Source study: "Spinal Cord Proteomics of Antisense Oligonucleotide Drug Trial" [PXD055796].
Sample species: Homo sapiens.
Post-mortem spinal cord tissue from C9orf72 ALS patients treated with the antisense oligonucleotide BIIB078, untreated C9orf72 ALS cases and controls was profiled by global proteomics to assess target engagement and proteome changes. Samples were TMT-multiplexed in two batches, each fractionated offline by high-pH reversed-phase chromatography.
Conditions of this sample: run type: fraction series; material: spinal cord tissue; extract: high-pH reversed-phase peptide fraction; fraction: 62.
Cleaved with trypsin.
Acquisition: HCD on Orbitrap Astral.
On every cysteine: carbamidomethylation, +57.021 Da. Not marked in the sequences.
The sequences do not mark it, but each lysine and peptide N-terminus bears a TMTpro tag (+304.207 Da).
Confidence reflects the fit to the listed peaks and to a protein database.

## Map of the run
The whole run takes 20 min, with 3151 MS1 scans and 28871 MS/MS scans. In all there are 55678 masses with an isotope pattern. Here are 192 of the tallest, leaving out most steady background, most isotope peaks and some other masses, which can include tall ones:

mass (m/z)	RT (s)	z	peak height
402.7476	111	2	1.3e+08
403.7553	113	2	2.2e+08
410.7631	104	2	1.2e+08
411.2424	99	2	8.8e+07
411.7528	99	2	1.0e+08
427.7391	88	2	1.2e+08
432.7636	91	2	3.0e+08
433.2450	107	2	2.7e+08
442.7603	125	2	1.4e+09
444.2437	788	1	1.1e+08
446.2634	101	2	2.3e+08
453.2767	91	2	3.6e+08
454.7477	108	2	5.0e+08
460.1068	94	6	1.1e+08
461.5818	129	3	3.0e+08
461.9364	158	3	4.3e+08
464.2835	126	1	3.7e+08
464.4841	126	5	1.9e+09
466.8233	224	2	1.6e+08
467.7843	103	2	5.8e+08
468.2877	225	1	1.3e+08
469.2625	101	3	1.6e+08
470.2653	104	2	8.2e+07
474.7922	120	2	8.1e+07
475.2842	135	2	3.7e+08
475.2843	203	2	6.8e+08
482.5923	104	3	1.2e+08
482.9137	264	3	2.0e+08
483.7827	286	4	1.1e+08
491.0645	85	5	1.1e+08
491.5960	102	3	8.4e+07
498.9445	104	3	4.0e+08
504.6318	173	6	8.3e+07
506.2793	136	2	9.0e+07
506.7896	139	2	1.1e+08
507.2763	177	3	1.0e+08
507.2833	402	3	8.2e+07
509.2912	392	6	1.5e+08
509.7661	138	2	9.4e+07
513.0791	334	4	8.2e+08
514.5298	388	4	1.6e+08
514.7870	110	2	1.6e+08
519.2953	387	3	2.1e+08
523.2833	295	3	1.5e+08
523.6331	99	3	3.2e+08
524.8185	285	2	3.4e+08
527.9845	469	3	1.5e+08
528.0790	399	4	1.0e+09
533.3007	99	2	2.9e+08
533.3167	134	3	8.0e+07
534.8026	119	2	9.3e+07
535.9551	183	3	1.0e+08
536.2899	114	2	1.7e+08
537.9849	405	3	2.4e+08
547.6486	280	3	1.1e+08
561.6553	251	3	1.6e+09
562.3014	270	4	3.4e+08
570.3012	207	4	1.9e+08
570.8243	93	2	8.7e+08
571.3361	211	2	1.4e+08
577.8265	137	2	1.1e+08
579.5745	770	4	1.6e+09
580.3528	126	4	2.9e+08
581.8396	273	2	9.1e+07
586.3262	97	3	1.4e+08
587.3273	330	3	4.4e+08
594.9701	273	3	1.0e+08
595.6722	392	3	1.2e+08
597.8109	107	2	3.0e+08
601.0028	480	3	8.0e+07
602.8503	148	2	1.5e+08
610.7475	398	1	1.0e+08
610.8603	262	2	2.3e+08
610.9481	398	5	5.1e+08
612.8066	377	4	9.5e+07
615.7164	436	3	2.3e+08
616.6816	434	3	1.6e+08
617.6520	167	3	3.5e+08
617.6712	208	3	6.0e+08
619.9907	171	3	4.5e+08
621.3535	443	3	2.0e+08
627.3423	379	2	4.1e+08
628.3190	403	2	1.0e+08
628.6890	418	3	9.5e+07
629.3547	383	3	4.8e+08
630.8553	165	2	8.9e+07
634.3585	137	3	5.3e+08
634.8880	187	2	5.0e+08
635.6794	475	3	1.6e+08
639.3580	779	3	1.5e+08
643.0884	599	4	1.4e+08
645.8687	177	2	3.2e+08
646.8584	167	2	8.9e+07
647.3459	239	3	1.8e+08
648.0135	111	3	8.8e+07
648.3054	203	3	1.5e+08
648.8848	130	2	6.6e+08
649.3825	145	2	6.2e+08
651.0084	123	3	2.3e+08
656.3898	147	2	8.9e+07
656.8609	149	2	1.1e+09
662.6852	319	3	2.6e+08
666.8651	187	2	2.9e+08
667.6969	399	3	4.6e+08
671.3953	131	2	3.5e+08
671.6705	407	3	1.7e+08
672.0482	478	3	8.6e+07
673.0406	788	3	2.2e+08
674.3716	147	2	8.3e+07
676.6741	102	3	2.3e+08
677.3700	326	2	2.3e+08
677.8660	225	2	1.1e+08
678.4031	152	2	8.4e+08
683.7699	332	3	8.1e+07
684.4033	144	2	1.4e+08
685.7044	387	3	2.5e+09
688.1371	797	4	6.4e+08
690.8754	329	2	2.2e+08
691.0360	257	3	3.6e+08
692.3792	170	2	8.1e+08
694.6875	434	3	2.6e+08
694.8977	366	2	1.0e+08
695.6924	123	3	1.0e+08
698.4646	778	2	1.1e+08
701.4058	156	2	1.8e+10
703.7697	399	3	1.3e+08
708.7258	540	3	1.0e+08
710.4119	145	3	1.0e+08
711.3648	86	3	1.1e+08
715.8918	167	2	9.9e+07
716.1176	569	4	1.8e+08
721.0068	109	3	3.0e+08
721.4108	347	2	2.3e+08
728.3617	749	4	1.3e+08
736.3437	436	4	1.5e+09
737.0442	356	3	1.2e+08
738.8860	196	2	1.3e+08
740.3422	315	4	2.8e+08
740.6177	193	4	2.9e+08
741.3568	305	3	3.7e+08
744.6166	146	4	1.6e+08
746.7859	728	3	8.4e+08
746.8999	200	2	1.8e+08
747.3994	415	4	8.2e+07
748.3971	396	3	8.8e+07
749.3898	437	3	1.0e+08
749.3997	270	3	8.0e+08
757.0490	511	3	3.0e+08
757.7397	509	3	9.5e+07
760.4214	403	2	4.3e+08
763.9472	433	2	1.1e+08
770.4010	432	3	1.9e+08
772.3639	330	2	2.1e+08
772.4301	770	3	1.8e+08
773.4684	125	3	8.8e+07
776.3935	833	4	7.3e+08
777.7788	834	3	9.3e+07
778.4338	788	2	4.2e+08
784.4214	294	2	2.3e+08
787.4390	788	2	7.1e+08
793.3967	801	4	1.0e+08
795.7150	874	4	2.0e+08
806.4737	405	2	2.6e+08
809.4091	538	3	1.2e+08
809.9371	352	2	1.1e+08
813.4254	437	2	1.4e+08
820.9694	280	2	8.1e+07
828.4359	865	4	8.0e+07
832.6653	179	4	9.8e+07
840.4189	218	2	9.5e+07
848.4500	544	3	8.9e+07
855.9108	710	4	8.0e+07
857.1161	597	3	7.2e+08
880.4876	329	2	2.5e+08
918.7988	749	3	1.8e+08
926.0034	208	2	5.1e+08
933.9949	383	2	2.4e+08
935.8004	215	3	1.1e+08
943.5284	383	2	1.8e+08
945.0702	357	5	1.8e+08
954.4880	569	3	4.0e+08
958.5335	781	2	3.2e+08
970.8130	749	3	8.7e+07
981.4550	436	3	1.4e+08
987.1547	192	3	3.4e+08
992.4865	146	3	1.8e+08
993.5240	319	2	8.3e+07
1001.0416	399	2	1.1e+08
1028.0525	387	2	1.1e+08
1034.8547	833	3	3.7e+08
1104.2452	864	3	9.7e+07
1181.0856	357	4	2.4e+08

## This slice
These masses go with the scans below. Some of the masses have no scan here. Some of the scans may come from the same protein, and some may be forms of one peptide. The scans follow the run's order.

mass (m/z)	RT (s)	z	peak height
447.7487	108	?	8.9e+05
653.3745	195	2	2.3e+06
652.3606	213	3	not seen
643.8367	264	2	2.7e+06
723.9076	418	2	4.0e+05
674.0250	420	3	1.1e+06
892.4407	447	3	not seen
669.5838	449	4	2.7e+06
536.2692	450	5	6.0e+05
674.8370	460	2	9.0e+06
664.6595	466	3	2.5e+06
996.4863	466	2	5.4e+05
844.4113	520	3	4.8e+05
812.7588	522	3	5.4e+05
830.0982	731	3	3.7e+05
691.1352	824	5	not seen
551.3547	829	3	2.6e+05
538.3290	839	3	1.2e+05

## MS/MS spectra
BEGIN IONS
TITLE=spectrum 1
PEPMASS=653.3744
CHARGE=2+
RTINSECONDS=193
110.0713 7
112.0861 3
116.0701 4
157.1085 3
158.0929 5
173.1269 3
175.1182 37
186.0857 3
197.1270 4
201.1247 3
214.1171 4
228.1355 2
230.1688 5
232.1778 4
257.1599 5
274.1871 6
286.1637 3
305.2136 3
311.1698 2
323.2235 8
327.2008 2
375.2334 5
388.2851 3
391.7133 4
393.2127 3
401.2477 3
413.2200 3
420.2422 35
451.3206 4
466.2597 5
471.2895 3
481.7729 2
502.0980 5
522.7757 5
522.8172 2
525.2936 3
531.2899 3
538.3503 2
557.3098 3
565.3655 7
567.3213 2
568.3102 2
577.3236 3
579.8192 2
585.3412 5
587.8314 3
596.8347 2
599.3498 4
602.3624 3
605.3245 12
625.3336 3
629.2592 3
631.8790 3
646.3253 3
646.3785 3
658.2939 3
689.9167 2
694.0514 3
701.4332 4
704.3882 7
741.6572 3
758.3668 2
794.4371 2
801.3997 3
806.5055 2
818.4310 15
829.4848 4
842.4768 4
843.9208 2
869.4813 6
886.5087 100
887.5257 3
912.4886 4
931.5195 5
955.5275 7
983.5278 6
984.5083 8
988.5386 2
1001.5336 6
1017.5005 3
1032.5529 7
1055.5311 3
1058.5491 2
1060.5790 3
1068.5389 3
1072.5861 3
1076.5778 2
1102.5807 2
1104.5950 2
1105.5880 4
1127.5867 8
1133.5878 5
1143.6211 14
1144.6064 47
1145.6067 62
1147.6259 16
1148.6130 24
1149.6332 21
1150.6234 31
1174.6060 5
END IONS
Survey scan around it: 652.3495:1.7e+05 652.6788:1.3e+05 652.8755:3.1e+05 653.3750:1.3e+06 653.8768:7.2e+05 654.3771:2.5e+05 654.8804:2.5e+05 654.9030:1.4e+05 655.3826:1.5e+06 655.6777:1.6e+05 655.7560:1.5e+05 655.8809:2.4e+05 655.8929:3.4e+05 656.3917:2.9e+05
Proposed peptides:
#1 N[+0.9840]GQVNLTVR (firm, 99%)
Source protein: Membrane-associated guanylate kinase, WW and PDZ domain-containing protein 2 (MAGI2, Q86UL8)
Assigned peaks: R-NH3 immonium 112.0861 | y1-H2O 157.1085 | y1-NH3 158.0929 | y1 175.1182 | y2-NH3 257.1599 | y2 274.1871 | intact tag 305.2136 | int. VNL 327.2008 | y3 375.2334 | b1 420.2422 | y4-NH3 471.2895 | a3 577.3236 | y5-NH3 585.3412 | y5 602.3624 | b3 605.3245 | y6 701.4332 | b4 704.3882 | b5-NH3 801.3997 | b5 818.4310 | y7 829.4848 | y8-NH3 869.4813 | y8 886.5087 | b6 931.5195 | b7 1032.5529

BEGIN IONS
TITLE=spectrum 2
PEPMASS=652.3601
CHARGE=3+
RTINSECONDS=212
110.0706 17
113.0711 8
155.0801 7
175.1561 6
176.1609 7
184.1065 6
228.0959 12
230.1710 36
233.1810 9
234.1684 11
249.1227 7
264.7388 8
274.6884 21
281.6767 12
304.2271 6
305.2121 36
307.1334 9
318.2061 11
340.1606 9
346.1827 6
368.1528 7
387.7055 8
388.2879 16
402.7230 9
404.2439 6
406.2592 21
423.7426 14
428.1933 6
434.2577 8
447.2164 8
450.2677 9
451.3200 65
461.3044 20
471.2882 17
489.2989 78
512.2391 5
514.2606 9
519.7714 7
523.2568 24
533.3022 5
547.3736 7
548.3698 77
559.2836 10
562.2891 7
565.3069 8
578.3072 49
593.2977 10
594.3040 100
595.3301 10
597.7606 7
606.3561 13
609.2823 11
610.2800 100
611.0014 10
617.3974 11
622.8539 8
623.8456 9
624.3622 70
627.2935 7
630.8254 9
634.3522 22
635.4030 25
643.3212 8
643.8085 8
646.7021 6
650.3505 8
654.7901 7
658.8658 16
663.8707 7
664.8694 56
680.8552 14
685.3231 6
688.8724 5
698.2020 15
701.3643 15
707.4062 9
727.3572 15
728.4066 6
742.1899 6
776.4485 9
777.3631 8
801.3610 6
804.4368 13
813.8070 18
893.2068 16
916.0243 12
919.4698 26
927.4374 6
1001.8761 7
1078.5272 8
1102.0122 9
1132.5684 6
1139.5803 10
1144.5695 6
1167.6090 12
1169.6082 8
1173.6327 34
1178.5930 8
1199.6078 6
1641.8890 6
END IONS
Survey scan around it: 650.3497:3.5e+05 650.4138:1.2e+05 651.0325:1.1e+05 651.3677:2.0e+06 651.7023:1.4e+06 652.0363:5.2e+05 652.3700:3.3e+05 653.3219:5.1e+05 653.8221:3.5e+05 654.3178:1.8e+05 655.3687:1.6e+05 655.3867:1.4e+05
Proposed peptides:
#1 SSDPLDSGTRSPK (firm, 99%)
Source protein: Synaptojanin-2 (SYNJ2, O15056)
Assigned peaks: y2^2+ 274.6884 | intact tag 305.2121 | y3^2+ 318.2061 | y1 451.3200 | y2 548.3698 | b3 594.3040 | y3-H2O 617.3974 | y9-H2O^2+ 623.8456 | y3 635.4030 | a5 776.4485 | b5 804.4368 | b6 919.4698

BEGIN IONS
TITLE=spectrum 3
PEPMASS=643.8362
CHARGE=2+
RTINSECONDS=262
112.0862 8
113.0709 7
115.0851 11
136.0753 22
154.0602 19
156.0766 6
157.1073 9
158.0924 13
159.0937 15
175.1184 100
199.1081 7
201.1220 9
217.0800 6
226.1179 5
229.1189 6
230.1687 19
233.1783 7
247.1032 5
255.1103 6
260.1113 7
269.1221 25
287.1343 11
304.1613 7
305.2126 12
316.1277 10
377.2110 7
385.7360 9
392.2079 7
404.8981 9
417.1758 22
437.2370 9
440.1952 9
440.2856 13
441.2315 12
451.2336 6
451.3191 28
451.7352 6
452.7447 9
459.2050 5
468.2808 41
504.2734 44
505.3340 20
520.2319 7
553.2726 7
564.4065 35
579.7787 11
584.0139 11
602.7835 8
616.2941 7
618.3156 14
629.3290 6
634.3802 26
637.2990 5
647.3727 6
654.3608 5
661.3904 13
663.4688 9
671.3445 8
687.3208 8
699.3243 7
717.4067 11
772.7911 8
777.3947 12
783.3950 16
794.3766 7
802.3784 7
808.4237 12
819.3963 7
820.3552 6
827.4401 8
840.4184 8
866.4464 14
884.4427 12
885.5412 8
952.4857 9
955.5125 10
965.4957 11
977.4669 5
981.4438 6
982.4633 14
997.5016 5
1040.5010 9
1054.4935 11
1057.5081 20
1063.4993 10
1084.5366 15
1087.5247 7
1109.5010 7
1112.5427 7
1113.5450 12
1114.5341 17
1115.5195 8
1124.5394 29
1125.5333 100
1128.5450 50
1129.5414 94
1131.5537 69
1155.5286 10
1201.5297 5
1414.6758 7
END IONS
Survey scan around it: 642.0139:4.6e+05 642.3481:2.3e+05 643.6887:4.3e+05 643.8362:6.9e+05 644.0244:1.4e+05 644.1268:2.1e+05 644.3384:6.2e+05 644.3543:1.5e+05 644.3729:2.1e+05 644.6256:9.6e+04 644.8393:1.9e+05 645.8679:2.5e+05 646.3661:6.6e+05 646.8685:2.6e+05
Proposed peptides:
#1 YWETVER (firm, 98%)
Source protein: Acetyl-coenzyme A synthetase 2-like, mitochondrial (ACSS1, Q9NUB1)
Assigned peaks: R-NH3 immonium 112.0862 | Y immonium 136.0753 | y1-H2O 157.1073 | y1-NH3 158.0924 | W immonium 159.0937 | y1 175.1184 | y2-NH3 287.1343 | y2 304.1613 | intact tag 305.2126 | int. WET 417.1758 | a1 440.2856 | int. ETVE 459.2050 | b1 468.2808 | y4 504.2734 | y5-NH3 616.2941 | b2 654.3608 | b3 783.3950 | y6-NH3 802.3784 | y6 819.3963 | b4-H2O 866.4464 | b4 884.4427 | b5-H2O 965.4957 | b6 1112.5427

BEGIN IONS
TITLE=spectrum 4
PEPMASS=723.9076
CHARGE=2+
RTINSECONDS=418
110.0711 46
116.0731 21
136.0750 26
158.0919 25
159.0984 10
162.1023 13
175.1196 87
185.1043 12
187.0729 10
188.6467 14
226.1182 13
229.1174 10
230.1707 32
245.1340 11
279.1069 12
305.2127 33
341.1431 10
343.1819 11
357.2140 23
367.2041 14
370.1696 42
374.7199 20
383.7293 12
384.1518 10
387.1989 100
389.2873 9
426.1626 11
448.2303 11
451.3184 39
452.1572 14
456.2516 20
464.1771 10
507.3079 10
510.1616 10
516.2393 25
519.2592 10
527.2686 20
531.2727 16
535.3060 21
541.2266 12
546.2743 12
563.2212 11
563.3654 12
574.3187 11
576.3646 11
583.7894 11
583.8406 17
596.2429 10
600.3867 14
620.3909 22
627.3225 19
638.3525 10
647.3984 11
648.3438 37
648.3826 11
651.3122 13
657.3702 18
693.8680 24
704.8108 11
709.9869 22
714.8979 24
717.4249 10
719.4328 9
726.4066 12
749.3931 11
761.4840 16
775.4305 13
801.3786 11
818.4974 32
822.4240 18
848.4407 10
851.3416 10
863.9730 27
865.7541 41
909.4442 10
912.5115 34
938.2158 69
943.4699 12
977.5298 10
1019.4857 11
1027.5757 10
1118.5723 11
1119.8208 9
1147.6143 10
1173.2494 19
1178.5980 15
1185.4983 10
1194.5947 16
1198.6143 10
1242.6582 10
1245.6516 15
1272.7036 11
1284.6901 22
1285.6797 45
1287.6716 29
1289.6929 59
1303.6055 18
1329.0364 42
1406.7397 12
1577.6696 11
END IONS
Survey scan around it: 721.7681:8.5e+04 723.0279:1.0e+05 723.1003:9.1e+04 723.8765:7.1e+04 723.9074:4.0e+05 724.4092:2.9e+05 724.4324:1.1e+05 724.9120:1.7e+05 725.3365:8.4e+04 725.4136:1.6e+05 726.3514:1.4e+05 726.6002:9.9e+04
Proposed peptides:
#1 TEILGIEPDR (firm, 99%)
Source protein: Translin (TSN, Q15631)
Assigned peaks: y1-NH3 158.0919 | y1 175.1196 | intact tag 305.2127 | y3-NH3 370.1696 | y3 387.1989 | a2 507.3079 | y4 516.2393 | b2 535.3060 | a3 620.3909 | b3 648.3826 | precursor-H2O^2+ 714.8979 | b5 818.4974 | y8 912.5115 | b9 1272.7036

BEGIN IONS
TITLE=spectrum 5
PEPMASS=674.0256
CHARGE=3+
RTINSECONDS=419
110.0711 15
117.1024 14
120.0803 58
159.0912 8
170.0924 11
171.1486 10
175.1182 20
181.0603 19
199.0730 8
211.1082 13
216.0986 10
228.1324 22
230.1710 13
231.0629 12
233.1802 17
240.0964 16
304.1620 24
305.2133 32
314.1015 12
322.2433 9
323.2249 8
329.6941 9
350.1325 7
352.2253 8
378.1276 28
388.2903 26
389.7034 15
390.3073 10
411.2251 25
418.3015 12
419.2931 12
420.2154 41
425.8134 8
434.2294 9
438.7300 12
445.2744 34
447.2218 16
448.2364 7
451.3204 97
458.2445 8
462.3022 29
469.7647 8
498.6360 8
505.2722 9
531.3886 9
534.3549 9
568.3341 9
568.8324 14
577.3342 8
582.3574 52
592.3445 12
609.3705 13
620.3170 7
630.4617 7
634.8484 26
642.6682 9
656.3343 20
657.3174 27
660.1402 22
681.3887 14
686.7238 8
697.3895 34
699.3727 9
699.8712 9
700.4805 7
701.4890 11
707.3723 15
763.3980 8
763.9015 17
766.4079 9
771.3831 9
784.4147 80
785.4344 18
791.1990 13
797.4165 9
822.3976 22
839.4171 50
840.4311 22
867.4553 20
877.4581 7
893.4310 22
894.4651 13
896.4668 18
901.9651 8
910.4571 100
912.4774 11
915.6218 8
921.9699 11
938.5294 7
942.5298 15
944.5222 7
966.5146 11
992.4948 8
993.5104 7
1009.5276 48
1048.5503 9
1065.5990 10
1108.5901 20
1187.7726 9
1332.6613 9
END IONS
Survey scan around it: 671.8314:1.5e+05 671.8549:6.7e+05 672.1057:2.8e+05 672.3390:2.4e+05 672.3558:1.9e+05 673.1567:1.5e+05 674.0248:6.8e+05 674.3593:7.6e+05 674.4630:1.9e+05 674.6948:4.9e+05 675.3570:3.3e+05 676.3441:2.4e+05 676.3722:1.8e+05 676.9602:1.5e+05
Proposed peptides:
#1 R[+0.9840]FDDAVVQSDMK (good, 90%)
Source protein: Heat shock cognate 71 kDa protein (HSPA8, P11142)
Assigned peaks: F immonium 120.0803 | int. QS 216.0986 | int. VQ 228.1324 | int. DD 231.0629 | intact tag 305.2133 | int. FDD 378.1276 | b4^2+ 420.2154 | b5-NH3^2+ 447.2218 | y5-NH3^2+ 448.2364 | y1 451.3204 | b1 462.3022 | b6^2+ 505.2722 | y2 582.3574 | b2-NH3 592.3445 | b2 609.3705 | y3 697.3895 | b3-NH3 707.3723 | y4-H2O 766.4079 | y11-NH3^2+ 771.3831 | y4 784.4147 | b4-NH3 822.3976 | b4 839.4171 | b5-NH3 893.4310 | y5-H2O 894.4651 | b5 910.4571 | y5 912.4774 | b6-NH3 992.4948 | b6 1009.5276 | b7 1108.5901

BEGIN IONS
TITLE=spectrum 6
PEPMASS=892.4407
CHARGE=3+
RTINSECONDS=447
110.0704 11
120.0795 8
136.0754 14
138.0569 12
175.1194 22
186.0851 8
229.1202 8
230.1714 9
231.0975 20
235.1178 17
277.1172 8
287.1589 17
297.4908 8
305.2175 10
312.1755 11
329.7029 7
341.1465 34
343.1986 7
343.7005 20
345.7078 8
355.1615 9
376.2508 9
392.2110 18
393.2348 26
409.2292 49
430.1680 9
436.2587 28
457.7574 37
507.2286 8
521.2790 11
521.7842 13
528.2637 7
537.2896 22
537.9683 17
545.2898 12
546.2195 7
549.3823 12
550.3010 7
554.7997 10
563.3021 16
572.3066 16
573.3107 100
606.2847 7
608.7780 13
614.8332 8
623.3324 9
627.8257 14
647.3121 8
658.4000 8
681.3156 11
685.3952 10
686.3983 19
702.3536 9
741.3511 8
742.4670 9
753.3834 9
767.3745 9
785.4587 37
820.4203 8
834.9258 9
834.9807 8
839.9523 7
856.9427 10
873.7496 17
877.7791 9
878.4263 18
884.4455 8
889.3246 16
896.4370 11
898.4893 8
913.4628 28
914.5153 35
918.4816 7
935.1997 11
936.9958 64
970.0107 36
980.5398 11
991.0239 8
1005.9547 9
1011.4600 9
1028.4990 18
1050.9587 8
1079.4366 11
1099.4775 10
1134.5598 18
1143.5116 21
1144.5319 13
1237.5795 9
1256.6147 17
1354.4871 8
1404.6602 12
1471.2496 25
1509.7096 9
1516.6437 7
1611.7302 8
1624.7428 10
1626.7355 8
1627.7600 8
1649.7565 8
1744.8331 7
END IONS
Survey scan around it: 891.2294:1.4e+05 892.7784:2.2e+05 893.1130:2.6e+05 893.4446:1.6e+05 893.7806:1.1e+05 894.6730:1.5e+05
Proposed peptides:
#1 MHIVEQTEFIDDQTFQPHR (firm, 99%)
Source protein: Rho GTPase-activating protein 35 (ARHGAP35, Q9NRY4)
Assigned peaks: H immonium 110.0704 | F immonium 120.0795 | y1 175.1194 | int. TE 231.0975 | int. PH 235.1178 | int. EF 277.1172 | b2^2+ 287.1589 | y2 312.1755 | b3^2+ 343.7005 | y3-NH3 392.2110 | b4^2+ 393.2348 | y3 409.2292 | b1 436.2587 | b5^2+ 457.7574 | b6^2+ 521.7842 | y4 537.2896 | b7-H2O^2+ 563.3021 | b7^2+ 572.3066 | b2 573.3107 | b8-H2O^2+ 627.8257 | a3 658.4000 | b3 686.3983 | b4 785.4587 | y7-NH3 896.4370 | y7 913.4628 | b5 914.5153 | y8-NH3 1011.4600 | y8 1028.4990 | y9 1143.5116 | y10 1256.6147 | b12-H2O 1744.8331

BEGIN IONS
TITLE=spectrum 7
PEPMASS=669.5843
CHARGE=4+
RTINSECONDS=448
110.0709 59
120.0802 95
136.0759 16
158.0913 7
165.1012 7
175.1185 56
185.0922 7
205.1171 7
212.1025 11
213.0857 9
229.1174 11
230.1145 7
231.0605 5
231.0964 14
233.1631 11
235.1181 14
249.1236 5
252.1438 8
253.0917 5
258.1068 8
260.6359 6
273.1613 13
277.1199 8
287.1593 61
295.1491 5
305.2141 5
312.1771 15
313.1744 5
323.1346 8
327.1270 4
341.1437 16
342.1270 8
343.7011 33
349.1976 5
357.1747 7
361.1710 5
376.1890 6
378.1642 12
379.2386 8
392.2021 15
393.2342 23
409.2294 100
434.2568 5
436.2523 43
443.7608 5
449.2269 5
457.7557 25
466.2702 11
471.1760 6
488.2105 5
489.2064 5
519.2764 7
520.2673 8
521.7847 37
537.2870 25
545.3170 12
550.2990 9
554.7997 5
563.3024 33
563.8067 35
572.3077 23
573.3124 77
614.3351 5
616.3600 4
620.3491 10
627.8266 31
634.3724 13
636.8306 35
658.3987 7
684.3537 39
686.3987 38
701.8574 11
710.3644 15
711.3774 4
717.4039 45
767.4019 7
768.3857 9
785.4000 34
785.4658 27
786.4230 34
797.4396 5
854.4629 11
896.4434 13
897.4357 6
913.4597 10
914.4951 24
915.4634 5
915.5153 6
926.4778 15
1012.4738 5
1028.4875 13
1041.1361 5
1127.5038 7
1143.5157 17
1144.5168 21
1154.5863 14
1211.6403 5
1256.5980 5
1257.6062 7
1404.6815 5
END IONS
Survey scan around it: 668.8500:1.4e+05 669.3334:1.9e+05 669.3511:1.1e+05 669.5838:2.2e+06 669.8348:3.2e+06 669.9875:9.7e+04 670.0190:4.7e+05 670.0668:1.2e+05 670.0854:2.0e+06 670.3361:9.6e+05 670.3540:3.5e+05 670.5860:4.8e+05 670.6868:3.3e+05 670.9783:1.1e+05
The same neutral mass as scan 6, at another charge and at about the same time. Shared peaks include scan 6's y1, y2, y3, y4, y7, y8, y9 and y10.
Proposed peptides:
#1 MHIVEQTEFIDDQTFQPHR (firm, 99%)
Source protein: Rho GTPase-activating protein 35 (ARHGAP35, Q9NRY4)
Assigned peaks: H immonium 110.0709 | F immonium 120.0802 | y1-NH3 158.0913 | y1 175.1185 | y3^2+ 205.1171 | int. QT-H2O 212.1025 | int. TE-H2O 213.0857 | int. VE 229.1174 | int. QT 230.1145 | int. DD 231.0605 | int. TE 231.0964 | int. PH 235.1181 | int. TF 249.1236 | int. EQ 258.1068 | y4-NH3^2+ 260.6359 | b2^2+ 287.1593 | y2-NH3 295.1491 | intact tag 305.2141 | y2 312.1771 | b3^2+ 343.7011 | int. VEQ 357.1747 | int. TEF 378.1642 | y3-NH3 392.2021 | b4^2+ 393.2342 | y3 409.2294 | b1 436.2523 | b5^2+ 457.7557 | y4-H2O 519.2764 | b6^2+ 521.7847 | y4 537.2870 | a2 545.3170 | b7-H2O^2+ 563.3024 | b7-H2O^2+ M+1 563.8067 | b7^2+ 572.3077 | b2 573.3124 | b8-H2O^2+ 627.8266 | b8^2+ 636.8306 | a3 658.3987 | y5 684.3537 | b3 686.3987 | b9-NH3^2+ 701.8574 | b9^2+ 710.3644 | y6 785.4000 | b4 785.4658 | y7 913.4597 | y8 1028.4875 | y9 1143.5157 | y9 M+1 1144.5168 | y10 1256.5980 | y10 M+1 1257.6062
Probably co-isolated: EVTYELDHPGFQIR [z=3] - y5 620.3491 | b3 634.3724 | y6 717.4039 | y7 854.4629 | b5 926.4778 | b7 1154.5863

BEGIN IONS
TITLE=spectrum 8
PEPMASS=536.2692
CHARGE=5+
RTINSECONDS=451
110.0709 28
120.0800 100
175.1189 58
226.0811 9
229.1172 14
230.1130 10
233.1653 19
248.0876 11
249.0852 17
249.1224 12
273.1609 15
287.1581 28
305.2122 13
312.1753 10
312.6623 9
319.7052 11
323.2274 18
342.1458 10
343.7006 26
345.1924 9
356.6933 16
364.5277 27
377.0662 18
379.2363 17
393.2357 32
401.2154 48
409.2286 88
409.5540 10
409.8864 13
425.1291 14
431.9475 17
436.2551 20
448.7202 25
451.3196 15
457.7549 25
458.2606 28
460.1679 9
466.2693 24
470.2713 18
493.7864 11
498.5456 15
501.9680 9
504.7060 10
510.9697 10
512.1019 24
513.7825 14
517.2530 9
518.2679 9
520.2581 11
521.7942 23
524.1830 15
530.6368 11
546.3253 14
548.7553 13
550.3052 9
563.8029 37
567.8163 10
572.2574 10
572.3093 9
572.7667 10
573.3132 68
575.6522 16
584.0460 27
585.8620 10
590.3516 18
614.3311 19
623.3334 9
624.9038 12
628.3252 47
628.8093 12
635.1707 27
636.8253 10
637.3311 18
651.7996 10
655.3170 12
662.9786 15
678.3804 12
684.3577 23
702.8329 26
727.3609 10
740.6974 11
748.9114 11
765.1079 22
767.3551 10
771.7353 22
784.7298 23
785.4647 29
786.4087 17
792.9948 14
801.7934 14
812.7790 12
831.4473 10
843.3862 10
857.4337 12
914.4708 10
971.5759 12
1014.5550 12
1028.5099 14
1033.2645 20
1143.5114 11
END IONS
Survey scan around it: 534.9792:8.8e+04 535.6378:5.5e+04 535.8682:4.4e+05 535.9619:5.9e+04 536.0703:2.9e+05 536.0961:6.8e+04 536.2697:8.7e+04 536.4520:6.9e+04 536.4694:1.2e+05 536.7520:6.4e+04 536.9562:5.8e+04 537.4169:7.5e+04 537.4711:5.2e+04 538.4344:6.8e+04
Proposed peptides:
#1 MHIVEQTEFIDDQTFQPHR at M+2 (firm, 99%)
Source protein: Rho GTPase-activating protein 35 (ARHGAP35, Q9NRY4)
Assigned peaks: H immonium 110.0709 | F immonium 120.0800 | y1 175.1189 | b2^2+ 287.1581 | intact tag 305.2122 | y2 312.1753 | b3^2+ 343.7006 | b4^2+ 393.2357 | y3 409.2286 | b1 436.2551 | y7-NH3^2+ 448.7202 | b5^2+ 457.7549 | b5^2+ M+1 458.2606 | int. DDQT 460.1679 | y4-NH3 520.2581 | b6^2+ 521.7942 | b7-NH3^2+ 563.8029 | y9^2+ 572.2574 | b7^2+ 572.3093 | b2 573.3132 | b8-NH3^2+ 628.3252 | y10^2+ 628.8093 | b8^2+ 636.8253 | b8^2+ M+1 637.3311 | y5 684.3577 | b4 785.4647 | y9 1143.5114

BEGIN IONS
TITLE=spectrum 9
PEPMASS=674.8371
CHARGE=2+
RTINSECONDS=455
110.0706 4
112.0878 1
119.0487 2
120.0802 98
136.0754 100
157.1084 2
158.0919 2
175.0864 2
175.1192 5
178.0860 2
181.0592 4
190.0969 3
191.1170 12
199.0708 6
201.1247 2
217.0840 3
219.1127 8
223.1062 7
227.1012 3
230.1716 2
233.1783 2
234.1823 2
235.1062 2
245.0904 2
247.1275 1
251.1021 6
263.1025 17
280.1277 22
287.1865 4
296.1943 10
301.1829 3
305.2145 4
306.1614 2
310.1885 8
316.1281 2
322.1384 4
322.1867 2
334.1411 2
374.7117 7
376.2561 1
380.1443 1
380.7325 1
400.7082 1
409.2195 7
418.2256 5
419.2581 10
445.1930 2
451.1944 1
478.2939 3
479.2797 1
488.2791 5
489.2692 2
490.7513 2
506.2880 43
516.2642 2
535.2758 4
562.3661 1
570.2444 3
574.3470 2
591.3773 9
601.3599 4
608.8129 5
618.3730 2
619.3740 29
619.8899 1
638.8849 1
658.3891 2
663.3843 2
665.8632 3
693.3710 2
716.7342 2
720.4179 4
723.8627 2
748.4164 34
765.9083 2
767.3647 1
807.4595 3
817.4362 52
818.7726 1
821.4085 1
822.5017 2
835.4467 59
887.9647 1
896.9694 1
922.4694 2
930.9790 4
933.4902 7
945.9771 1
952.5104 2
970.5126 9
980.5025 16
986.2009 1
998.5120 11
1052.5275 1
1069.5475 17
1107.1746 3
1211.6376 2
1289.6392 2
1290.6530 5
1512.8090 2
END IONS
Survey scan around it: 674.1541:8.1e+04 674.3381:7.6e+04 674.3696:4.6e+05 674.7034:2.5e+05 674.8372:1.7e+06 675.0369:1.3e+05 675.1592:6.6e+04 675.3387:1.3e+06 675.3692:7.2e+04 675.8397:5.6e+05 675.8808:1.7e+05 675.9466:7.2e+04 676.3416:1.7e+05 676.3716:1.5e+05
Proposed peptides:
#1 NSLESYAFN (firm, 99%)
Source protein: Heat shock cognate 71 kDa protein (HSPA8, P11142)
Assigned peaks: F immonium 120.0802 | Y immonium 136.0754 | int. AF-CO 191.1170 | int. ES-H2O 199.0708 | int. SL 201.1247 | int. ES 217.0840 | int. AF 219.1127 | int. SY-CO 223.1062 | int. YA 235.1062 | int. SY 251.1021 | y2-NH3 263.1025 | y2 280.1277 | intact tag 305.2145 | int. SYA 322.1384 | y3-NH3 334.1411 | int. ESY 380.1443 | b1 419.2581 | a2 478.2939 | b2-H2O 488.2791 | b2 506.2880 | a3 591.3773 | b3-H2O 601.3599 | b3 619.3740 | a4 720.4179 | b4 748.4164 | b5-H2O 817.4362 | b5 835.4467 | a6 970.5126 | b6-H2O 980.5025 | b6 998.5120 | b7-NH3 1052.5275 | b7 1069.5475

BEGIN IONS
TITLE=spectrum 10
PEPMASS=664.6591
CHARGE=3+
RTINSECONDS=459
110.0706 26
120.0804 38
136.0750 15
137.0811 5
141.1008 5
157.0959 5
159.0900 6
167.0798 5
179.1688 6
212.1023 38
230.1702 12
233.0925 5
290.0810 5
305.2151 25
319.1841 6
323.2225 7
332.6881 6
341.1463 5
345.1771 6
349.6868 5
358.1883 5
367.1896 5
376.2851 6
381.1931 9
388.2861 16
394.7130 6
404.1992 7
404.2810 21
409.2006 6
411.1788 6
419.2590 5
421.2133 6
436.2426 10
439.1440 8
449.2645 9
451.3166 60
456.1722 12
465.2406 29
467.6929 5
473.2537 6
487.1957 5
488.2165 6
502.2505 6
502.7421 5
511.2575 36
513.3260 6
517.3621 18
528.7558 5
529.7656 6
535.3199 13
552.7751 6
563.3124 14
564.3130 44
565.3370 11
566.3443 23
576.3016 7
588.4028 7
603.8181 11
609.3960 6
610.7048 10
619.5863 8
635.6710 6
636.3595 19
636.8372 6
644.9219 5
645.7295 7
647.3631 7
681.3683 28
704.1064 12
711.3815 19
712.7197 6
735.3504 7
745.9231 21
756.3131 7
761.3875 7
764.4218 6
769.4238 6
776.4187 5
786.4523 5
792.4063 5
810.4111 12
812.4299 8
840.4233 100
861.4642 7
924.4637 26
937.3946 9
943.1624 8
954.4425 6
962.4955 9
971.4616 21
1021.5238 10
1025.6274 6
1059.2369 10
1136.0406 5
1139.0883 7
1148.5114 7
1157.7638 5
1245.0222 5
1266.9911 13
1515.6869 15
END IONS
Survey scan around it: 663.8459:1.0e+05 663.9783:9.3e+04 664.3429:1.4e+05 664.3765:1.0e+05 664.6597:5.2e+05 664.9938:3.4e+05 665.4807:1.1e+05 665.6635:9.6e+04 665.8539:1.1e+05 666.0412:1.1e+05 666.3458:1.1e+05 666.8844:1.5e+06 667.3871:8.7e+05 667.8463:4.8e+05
Proposed peptides:
#1 CVFEMPNEN[+0.9840]DK (firm, 99%)
Source protein: Vesicle-associated membrane protein-associated protein A (VAPA, Q9P0L0)
Assigned peaks: F immonium 120.0804 | intact tag 305.2151 | int. PNE 341.1463 | y1 451.3166 | int. PNEN[+0.9840] 456.1722 | b1 465.2406 | y6-H2O^2+ 502.2505 | y6-NH3^2+ 502.7421 | y6^2+ 511.2575 | b2 564.3130 | y2 566.3443 | y3 681.3683 | b3 711.3815 | y4-H2O 792.4063 | y4 810.4111 | a4 812.4299 | b4 840.4233 | y5 924.4637 | b5 971.4616 | y6 1021.5238

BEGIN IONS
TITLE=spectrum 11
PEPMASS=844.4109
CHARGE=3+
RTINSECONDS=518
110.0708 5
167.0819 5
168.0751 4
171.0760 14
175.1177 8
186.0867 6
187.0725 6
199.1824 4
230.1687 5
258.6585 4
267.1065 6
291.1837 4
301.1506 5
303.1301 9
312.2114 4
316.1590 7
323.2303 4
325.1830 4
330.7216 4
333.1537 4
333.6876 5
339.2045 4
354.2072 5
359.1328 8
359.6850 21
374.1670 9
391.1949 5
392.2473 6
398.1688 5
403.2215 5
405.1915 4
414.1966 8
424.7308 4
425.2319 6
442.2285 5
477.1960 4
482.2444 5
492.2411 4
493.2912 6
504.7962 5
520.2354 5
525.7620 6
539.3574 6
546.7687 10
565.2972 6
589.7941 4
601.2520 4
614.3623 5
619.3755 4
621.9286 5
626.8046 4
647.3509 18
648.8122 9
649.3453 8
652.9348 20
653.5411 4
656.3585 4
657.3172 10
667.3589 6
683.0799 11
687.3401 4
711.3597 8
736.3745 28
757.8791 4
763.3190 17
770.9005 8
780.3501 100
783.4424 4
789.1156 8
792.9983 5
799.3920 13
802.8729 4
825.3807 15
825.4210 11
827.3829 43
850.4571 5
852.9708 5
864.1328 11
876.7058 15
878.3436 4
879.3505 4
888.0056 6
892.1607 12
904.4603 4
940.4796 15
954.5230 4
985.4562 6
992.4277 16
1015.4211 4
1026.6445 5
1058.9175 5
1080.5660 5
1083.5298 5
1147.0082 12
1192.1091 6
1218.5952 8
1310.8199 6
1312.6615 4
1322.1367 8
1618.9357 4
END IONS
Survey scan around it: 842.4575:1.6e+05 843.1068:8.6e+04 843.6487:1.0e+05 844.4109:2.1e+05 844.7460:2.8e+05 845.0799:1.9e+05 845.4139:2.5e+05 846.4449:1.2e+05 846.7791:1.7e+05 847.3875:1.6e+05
Proposed peptides:
#1 STSSCISTNALLPDPYESER (firm, 99%)
Source protein: Histone-lysine N-methyltransferase SETD7 (SETD7, Q8WTS6)
Assigned peaks: y1 175.1177 | int. STN 303.1301 | y5-H2O^2+ 333.1537 | y3-NH3 374.1670 | y3 391.1949 | b1 392.2473 | int. PYES 477.1960 | b2 493.2912 | y4 520.2354 | b4-H2O 649.3453 | b4 667.3589 | y6-NH3 763.3190 | y6 780.3501 | a5 799.3920 | b5 827.3829 | y7-NH3 878.3436 | b6 940.4796 | y8 992.4277 | y10 1218.5952

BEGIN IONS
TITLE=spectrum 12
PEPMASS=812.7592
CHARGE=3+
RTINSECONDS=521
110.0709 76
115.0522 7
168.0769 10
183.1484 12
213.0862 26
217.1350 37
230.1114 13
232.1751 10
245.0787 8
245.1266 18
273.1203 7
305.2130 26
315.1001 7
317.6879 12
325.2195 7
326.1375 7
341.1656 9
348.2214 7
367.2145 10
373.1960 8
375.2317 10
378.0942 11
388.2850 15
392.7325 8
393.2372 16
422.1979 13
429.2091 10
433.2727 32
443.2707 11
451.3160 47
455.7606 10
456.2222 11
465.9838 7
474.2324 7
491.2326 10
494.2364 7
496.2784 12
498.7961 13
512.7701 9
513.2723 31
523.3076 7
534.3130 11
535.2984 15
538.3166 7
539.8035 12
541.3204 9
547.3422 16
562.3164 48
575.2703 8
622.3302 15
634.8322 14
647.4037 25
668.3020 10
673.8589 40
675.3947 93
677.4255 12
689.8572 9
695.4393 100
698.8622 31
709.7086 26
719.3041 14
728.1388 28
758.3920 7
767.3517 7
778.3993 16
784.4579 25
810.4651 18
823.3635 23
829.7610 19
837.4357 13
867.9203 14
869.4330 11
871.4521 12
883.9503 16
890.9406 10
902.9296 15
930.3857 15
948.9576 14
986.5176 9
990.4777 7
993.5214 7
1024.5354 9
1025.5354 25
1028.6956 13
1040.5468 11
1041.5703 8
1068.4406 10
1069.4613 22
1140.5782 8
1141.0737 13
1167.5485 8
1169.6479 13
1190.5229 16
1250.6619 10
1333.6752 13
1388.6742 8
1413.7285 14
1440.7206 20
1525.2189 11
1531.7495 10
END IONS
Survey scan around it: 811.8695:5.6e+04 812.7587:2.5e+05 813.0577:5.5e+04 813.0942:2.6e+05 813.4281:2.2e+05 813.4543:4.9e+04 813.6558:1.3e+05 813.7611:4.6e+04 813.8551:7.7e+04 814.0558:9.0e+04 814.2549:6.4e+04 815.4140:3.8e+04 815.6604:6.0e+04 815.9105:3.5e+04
Proposed peptides:
#1 QELHPDPFQTEDPFK (firm, 99%)
Source protein: Epidermal growth factor receptor substrate 15-like 1 (EPS15L1, Q9UBC2)
Assigned peaks: H immonium 110.0709 | intact tag 305.2130 | y3^2+ 348.2214 | b1 433.2727 | y1 451.3160 | int. PFQT 474.2324 | b6^2+ 512.7701 | a2 534.3130 | b2 562.3164 | b8^2+ 634.8322 | a3 647.4037 | b3 675.3947 | y3-H2O 677.4255 | b9-H2O^2+ 689.8572 | y3 695.4393 | b9^2+ 698.8622 | y4 810.4651 | b6 1024.5354 | y6 1040.5468 | b8-H2O 1250.6619

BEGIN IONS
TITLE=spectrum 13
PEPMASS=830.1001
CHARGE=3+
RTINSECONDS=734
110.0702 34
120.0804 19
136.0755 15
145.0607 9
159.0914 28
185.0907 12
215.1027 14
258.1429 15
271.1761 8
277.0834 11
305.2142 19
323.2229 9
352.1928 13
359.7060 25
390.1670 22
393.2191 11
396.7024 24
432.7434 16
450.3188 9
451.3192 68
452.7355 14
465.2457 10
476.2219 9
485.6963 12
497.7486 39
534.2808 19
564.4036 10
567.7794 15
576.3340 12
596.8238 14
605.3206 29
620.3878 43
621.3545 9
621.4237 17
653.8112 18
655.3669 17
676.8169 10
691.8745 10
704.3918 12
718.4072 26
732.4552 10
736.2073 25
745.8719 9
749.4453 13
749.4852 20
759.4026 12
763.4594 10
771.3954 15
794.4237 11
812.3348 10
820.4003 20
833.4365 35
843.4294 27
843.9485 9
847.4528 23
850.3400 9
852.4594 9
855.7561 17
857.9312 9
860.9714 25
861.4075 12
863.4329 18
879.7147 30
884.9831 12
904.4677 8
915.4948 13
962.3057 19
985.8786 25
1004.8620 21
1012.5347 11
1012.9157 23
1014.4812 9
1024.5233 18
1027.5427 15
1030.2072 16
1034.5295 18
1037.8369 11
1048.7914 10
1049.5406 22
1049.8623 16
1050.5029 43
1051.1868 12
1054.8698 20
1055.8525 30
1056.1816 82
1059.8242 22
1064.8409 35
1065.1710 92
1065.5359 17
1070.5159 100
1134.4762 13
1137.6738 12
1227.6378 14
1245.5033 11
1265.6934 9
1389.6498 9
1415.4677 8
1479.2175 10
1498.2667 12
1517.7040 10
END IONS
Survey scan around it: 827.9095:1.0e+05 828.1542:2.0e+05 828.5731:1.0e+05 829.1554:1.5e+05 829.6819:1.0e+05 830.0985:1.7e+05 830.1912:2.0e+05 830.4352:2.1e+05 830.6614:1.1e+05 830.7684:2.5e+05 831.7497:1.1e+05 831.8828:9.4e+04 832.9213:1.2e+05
Proposed peptides:
#1 NDALEM[+15.9949]VEETTWQGLK (good, 90%)
Source protein: Very long-chain specific acyl-CoA dehydrogenase, mitochondrial (ACADVL, P49748)
Assigned peaks: W immonium 159.0914 | intact tag 305.2142 | y1 451.3192 | b2 534.2808 | y2 564.4036 | b3 605.3206 | y3 621.4237 | b4 718.4072 | y4-NH3 732.4552 | y4 749.4852 | b5 847.4528 | y7 1137.6738

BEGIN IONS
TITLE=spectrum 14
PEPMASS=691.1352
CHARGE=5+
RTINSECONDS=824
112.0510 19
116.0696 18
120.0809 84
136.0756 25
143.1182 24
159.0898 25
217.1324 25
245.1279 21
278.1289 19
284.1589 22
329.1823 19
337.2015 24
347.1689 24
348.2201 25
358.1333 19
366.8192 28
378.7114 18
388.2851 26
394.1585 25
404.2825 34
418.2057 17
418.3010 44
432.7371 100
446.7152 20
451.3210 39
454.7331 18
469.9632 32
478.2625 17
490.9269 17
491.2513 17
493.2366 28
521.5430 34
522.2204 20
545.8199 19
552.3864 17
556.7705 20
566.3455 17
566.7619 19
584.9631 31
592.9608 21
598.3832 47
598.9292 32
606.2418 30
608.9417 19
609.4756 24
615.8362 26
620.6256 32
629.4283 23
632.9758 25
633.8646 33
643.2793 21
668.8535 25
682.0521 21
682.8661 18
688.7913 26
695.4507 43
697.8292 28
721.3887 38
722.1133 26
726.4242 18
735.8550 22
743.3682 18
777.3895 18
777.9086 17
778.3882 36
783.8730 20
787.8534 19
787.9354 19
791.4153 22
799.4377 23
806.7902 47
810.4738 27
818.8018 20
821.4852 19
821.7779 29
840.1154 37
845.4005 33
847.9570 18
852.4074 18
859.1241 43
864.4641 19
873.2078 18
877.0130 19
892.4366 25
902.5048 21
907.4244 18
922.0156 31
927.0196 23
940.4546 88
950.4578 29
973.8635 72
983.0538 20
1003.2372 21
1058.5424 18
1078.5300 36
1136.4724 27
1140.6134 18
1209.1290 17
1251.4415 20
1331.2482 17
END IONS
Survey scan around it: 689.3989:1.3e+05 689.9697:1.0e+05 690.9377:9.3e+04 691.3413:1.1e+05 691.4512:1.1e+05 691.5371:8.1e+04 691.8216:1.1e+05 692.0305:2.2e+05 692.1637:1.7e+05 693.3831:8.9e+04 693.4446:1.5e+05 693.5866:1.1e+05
Proposed peptides:
#1 GDPFQNDPFAEQQTTSTDPFGGDPFK (tentative, 60%)
Source protein: Epidermal growth factor receptor substrate 15-like 1 (EPS15L1, Q9UBC2), if the peptide is right
Assigned peaks: F immonium 120.0809 | y3^2+ 348.2201 | y1 451.3210 | y2 598.3832 | y3 695.4507 | b4 721.3887 | y12-H2O^2+ 777.9086 | y12-NH3^2+ 778.3882 | y4 810.4738 | y14-H2O^2+ 892.4366 | b7 1078.5300

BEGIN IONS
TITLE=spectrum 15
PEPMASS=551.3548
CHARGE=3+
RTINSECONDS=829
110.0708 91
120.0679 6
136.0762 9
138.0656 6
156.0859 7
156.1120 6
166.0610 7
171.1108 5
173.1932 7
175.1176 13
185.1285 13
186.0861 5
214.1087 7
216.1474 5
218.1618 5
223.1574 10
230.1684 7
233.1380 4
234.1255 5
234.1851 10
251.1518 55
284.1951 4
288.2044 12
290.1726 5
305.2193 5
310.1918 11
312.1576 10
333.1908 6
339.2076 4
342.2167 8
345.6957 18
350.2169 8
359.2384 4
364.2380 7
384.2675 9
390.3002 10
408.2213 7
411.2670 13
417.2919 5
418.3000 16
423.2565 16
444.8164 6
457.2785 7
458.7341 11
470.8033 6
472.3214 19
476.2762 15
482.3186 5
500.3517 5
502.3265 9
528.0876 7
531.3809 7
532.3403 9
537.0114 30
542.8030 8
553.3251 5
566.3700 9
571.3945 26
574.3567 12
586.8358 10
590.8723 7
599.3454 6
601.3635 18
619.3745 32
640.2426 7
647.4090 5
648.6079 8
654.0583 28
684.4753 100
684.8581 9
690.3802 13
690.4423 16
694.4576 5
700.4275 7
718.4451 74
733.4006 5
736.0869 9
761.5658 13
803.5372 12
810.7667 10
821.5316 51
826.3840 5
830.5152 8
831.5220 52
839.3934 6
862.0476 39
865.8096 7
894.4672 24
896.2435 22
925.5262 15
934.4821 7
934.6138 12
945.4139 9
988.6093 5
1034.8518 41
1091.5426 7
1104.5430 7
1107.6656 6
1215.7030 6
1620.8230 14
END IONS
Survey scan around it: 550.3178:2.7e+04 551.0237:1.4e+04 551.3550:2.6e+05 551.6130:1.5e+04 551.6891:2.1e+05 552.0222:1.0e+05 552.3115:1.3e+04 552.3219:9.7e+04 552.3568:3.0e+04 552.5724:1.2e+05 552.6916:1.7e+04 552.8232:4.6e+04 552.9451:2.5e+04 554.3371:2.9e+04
Proposed peptides:
#1 LGGSVLHLVLALR (firm, 99%)
Source protein: Ubiquitin-like protein NEDD8 (NEDD8, Q15843)
Assigned peaks: H immonium 110.0708 | y1 175.1176 | int. LA 185.1285 | int. LH 251.1518 | int. VLA 284.1951 | y2 288.2044 | y3-NH3 342.2167 | int. VLH 350.2169 | y3 359.2384 | a1 390.3002 | y7^2+ 411.2670 | b1 418.3000 | y4 472.3214 | b3 532.3403 | y5 571.3945 | b9^2+ 590.8723 | b4-H2O 601.3635 | b4 619.3745 | b10^2+ 647.4090 | y6 684.4753 | a5 690.4423 | b5-H2O 700.4275 | b5 718.4451 | y7 821.5316 | b6 831.5220 | y8 934.6138

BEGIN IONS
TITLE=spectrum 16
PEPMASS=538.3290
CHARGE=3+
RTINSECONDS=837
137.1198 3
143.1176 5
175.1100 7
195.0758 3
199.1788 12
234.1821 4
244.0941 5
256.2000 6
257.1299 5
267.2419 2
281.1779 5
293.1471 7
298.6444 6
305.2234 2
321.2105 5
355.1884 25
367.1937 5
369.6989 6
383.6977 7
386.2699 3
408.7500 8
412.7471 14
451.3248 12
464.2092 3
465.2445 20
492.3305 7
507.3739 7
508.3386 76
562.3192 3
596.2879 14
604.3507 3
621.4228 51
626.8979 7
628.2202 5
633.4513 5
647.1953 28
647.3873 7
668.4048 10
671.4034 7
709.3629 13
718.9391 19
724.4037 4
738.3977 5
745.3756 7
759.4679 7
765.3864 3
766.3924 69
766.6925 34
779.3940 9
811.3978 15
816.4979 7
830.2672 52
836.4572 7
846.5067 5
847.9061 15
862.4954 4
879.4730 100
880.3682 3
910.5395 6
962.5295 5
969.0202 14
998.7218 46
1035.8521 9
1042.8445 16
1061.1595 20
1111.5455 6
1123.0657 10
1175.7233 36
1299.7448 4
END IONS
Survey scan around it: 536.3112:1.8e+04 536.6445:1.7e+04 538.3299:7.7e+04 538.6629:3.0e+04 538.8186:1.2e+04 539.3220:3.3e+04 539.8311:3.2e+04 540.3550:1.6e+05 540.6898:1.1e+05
Proposed peptides:
#1 CMLGLLLGK (firm, 99%)
Source protein: DCN1-like protein 4 (DCUN1D4, Q92564)
Assigned peaks: y1 451.3248 | b1 465.2445 | y2 508.3386 | b2 596.2879 | y3 621.4228 | b3 709.3629 | a4 738.3977 | b4 766.3924 | b5 879.4730

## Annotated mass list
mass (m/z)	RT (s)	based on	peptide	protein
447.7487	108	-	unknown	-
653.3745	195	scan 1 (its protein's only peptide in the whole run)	N[+0.9840]GQVNLTVR	MAGI2 (rests on one peptide)
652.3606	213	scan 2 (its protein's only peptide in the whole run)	SSDPLDSGTRSPK	SYNJ2 (rests on one peptide)
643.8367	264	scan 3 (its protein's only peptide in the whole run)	YWETVER	ACSS1 (rests on one peptide)
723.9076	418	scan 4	TEILGIEPDR	TSN
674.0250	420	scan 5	R[+0.9840]FDDAVVQSDMK	HSPA8
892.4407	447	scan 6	MHIVEQTEFIDDQTFQPHR	ARHGAP35
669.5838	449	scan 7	MHIVEQTEFIDDQTFQPHR	ARHGAP35
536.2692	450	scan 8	MHIVEQTEFIDDQTFQPHR at M+2	ARHGAP35
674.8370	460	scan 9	NSLESYAFN	HSPA8
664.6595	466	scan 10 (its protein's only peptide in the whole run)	CVFEMPNEN[+0.9840]DK	VAPA (rests on one peptide)
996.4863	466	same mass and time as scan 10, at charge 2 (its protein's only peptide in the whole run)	CVFEMPNEN[+0.9840]DK	VAPA (rests on one peptide)
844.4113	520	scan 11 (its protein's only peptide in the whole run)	STSSCISTNALLPDPYESER	SETD7 (rests on one peptide)
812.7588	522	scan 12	QELHPDPFQTEDPFK	EPS15L1
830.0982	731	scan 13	NDALEM[+15.9949]VEETTWQGLK	ACADVL
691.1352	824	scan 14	GDPFQNDPFAEQQTTSTDPFGGDPFK (uncertain)	EPS15L1, if the peptide is right
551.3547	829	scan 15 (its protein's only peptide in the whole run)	LGGSVLHLVLALR	NEDD8 (rests on one peptide)
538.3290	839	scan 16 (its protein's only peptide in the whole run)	CMLGLLLGK	DCUN1D4 (rests on one peptide)

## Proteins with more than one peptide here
- Scans 5 and 9: 2 peptides of Heat shock cognate 71 kDa protein (HSPA8, P11142). These scans cover residues 77-88 and 540-548 of its 646 residues.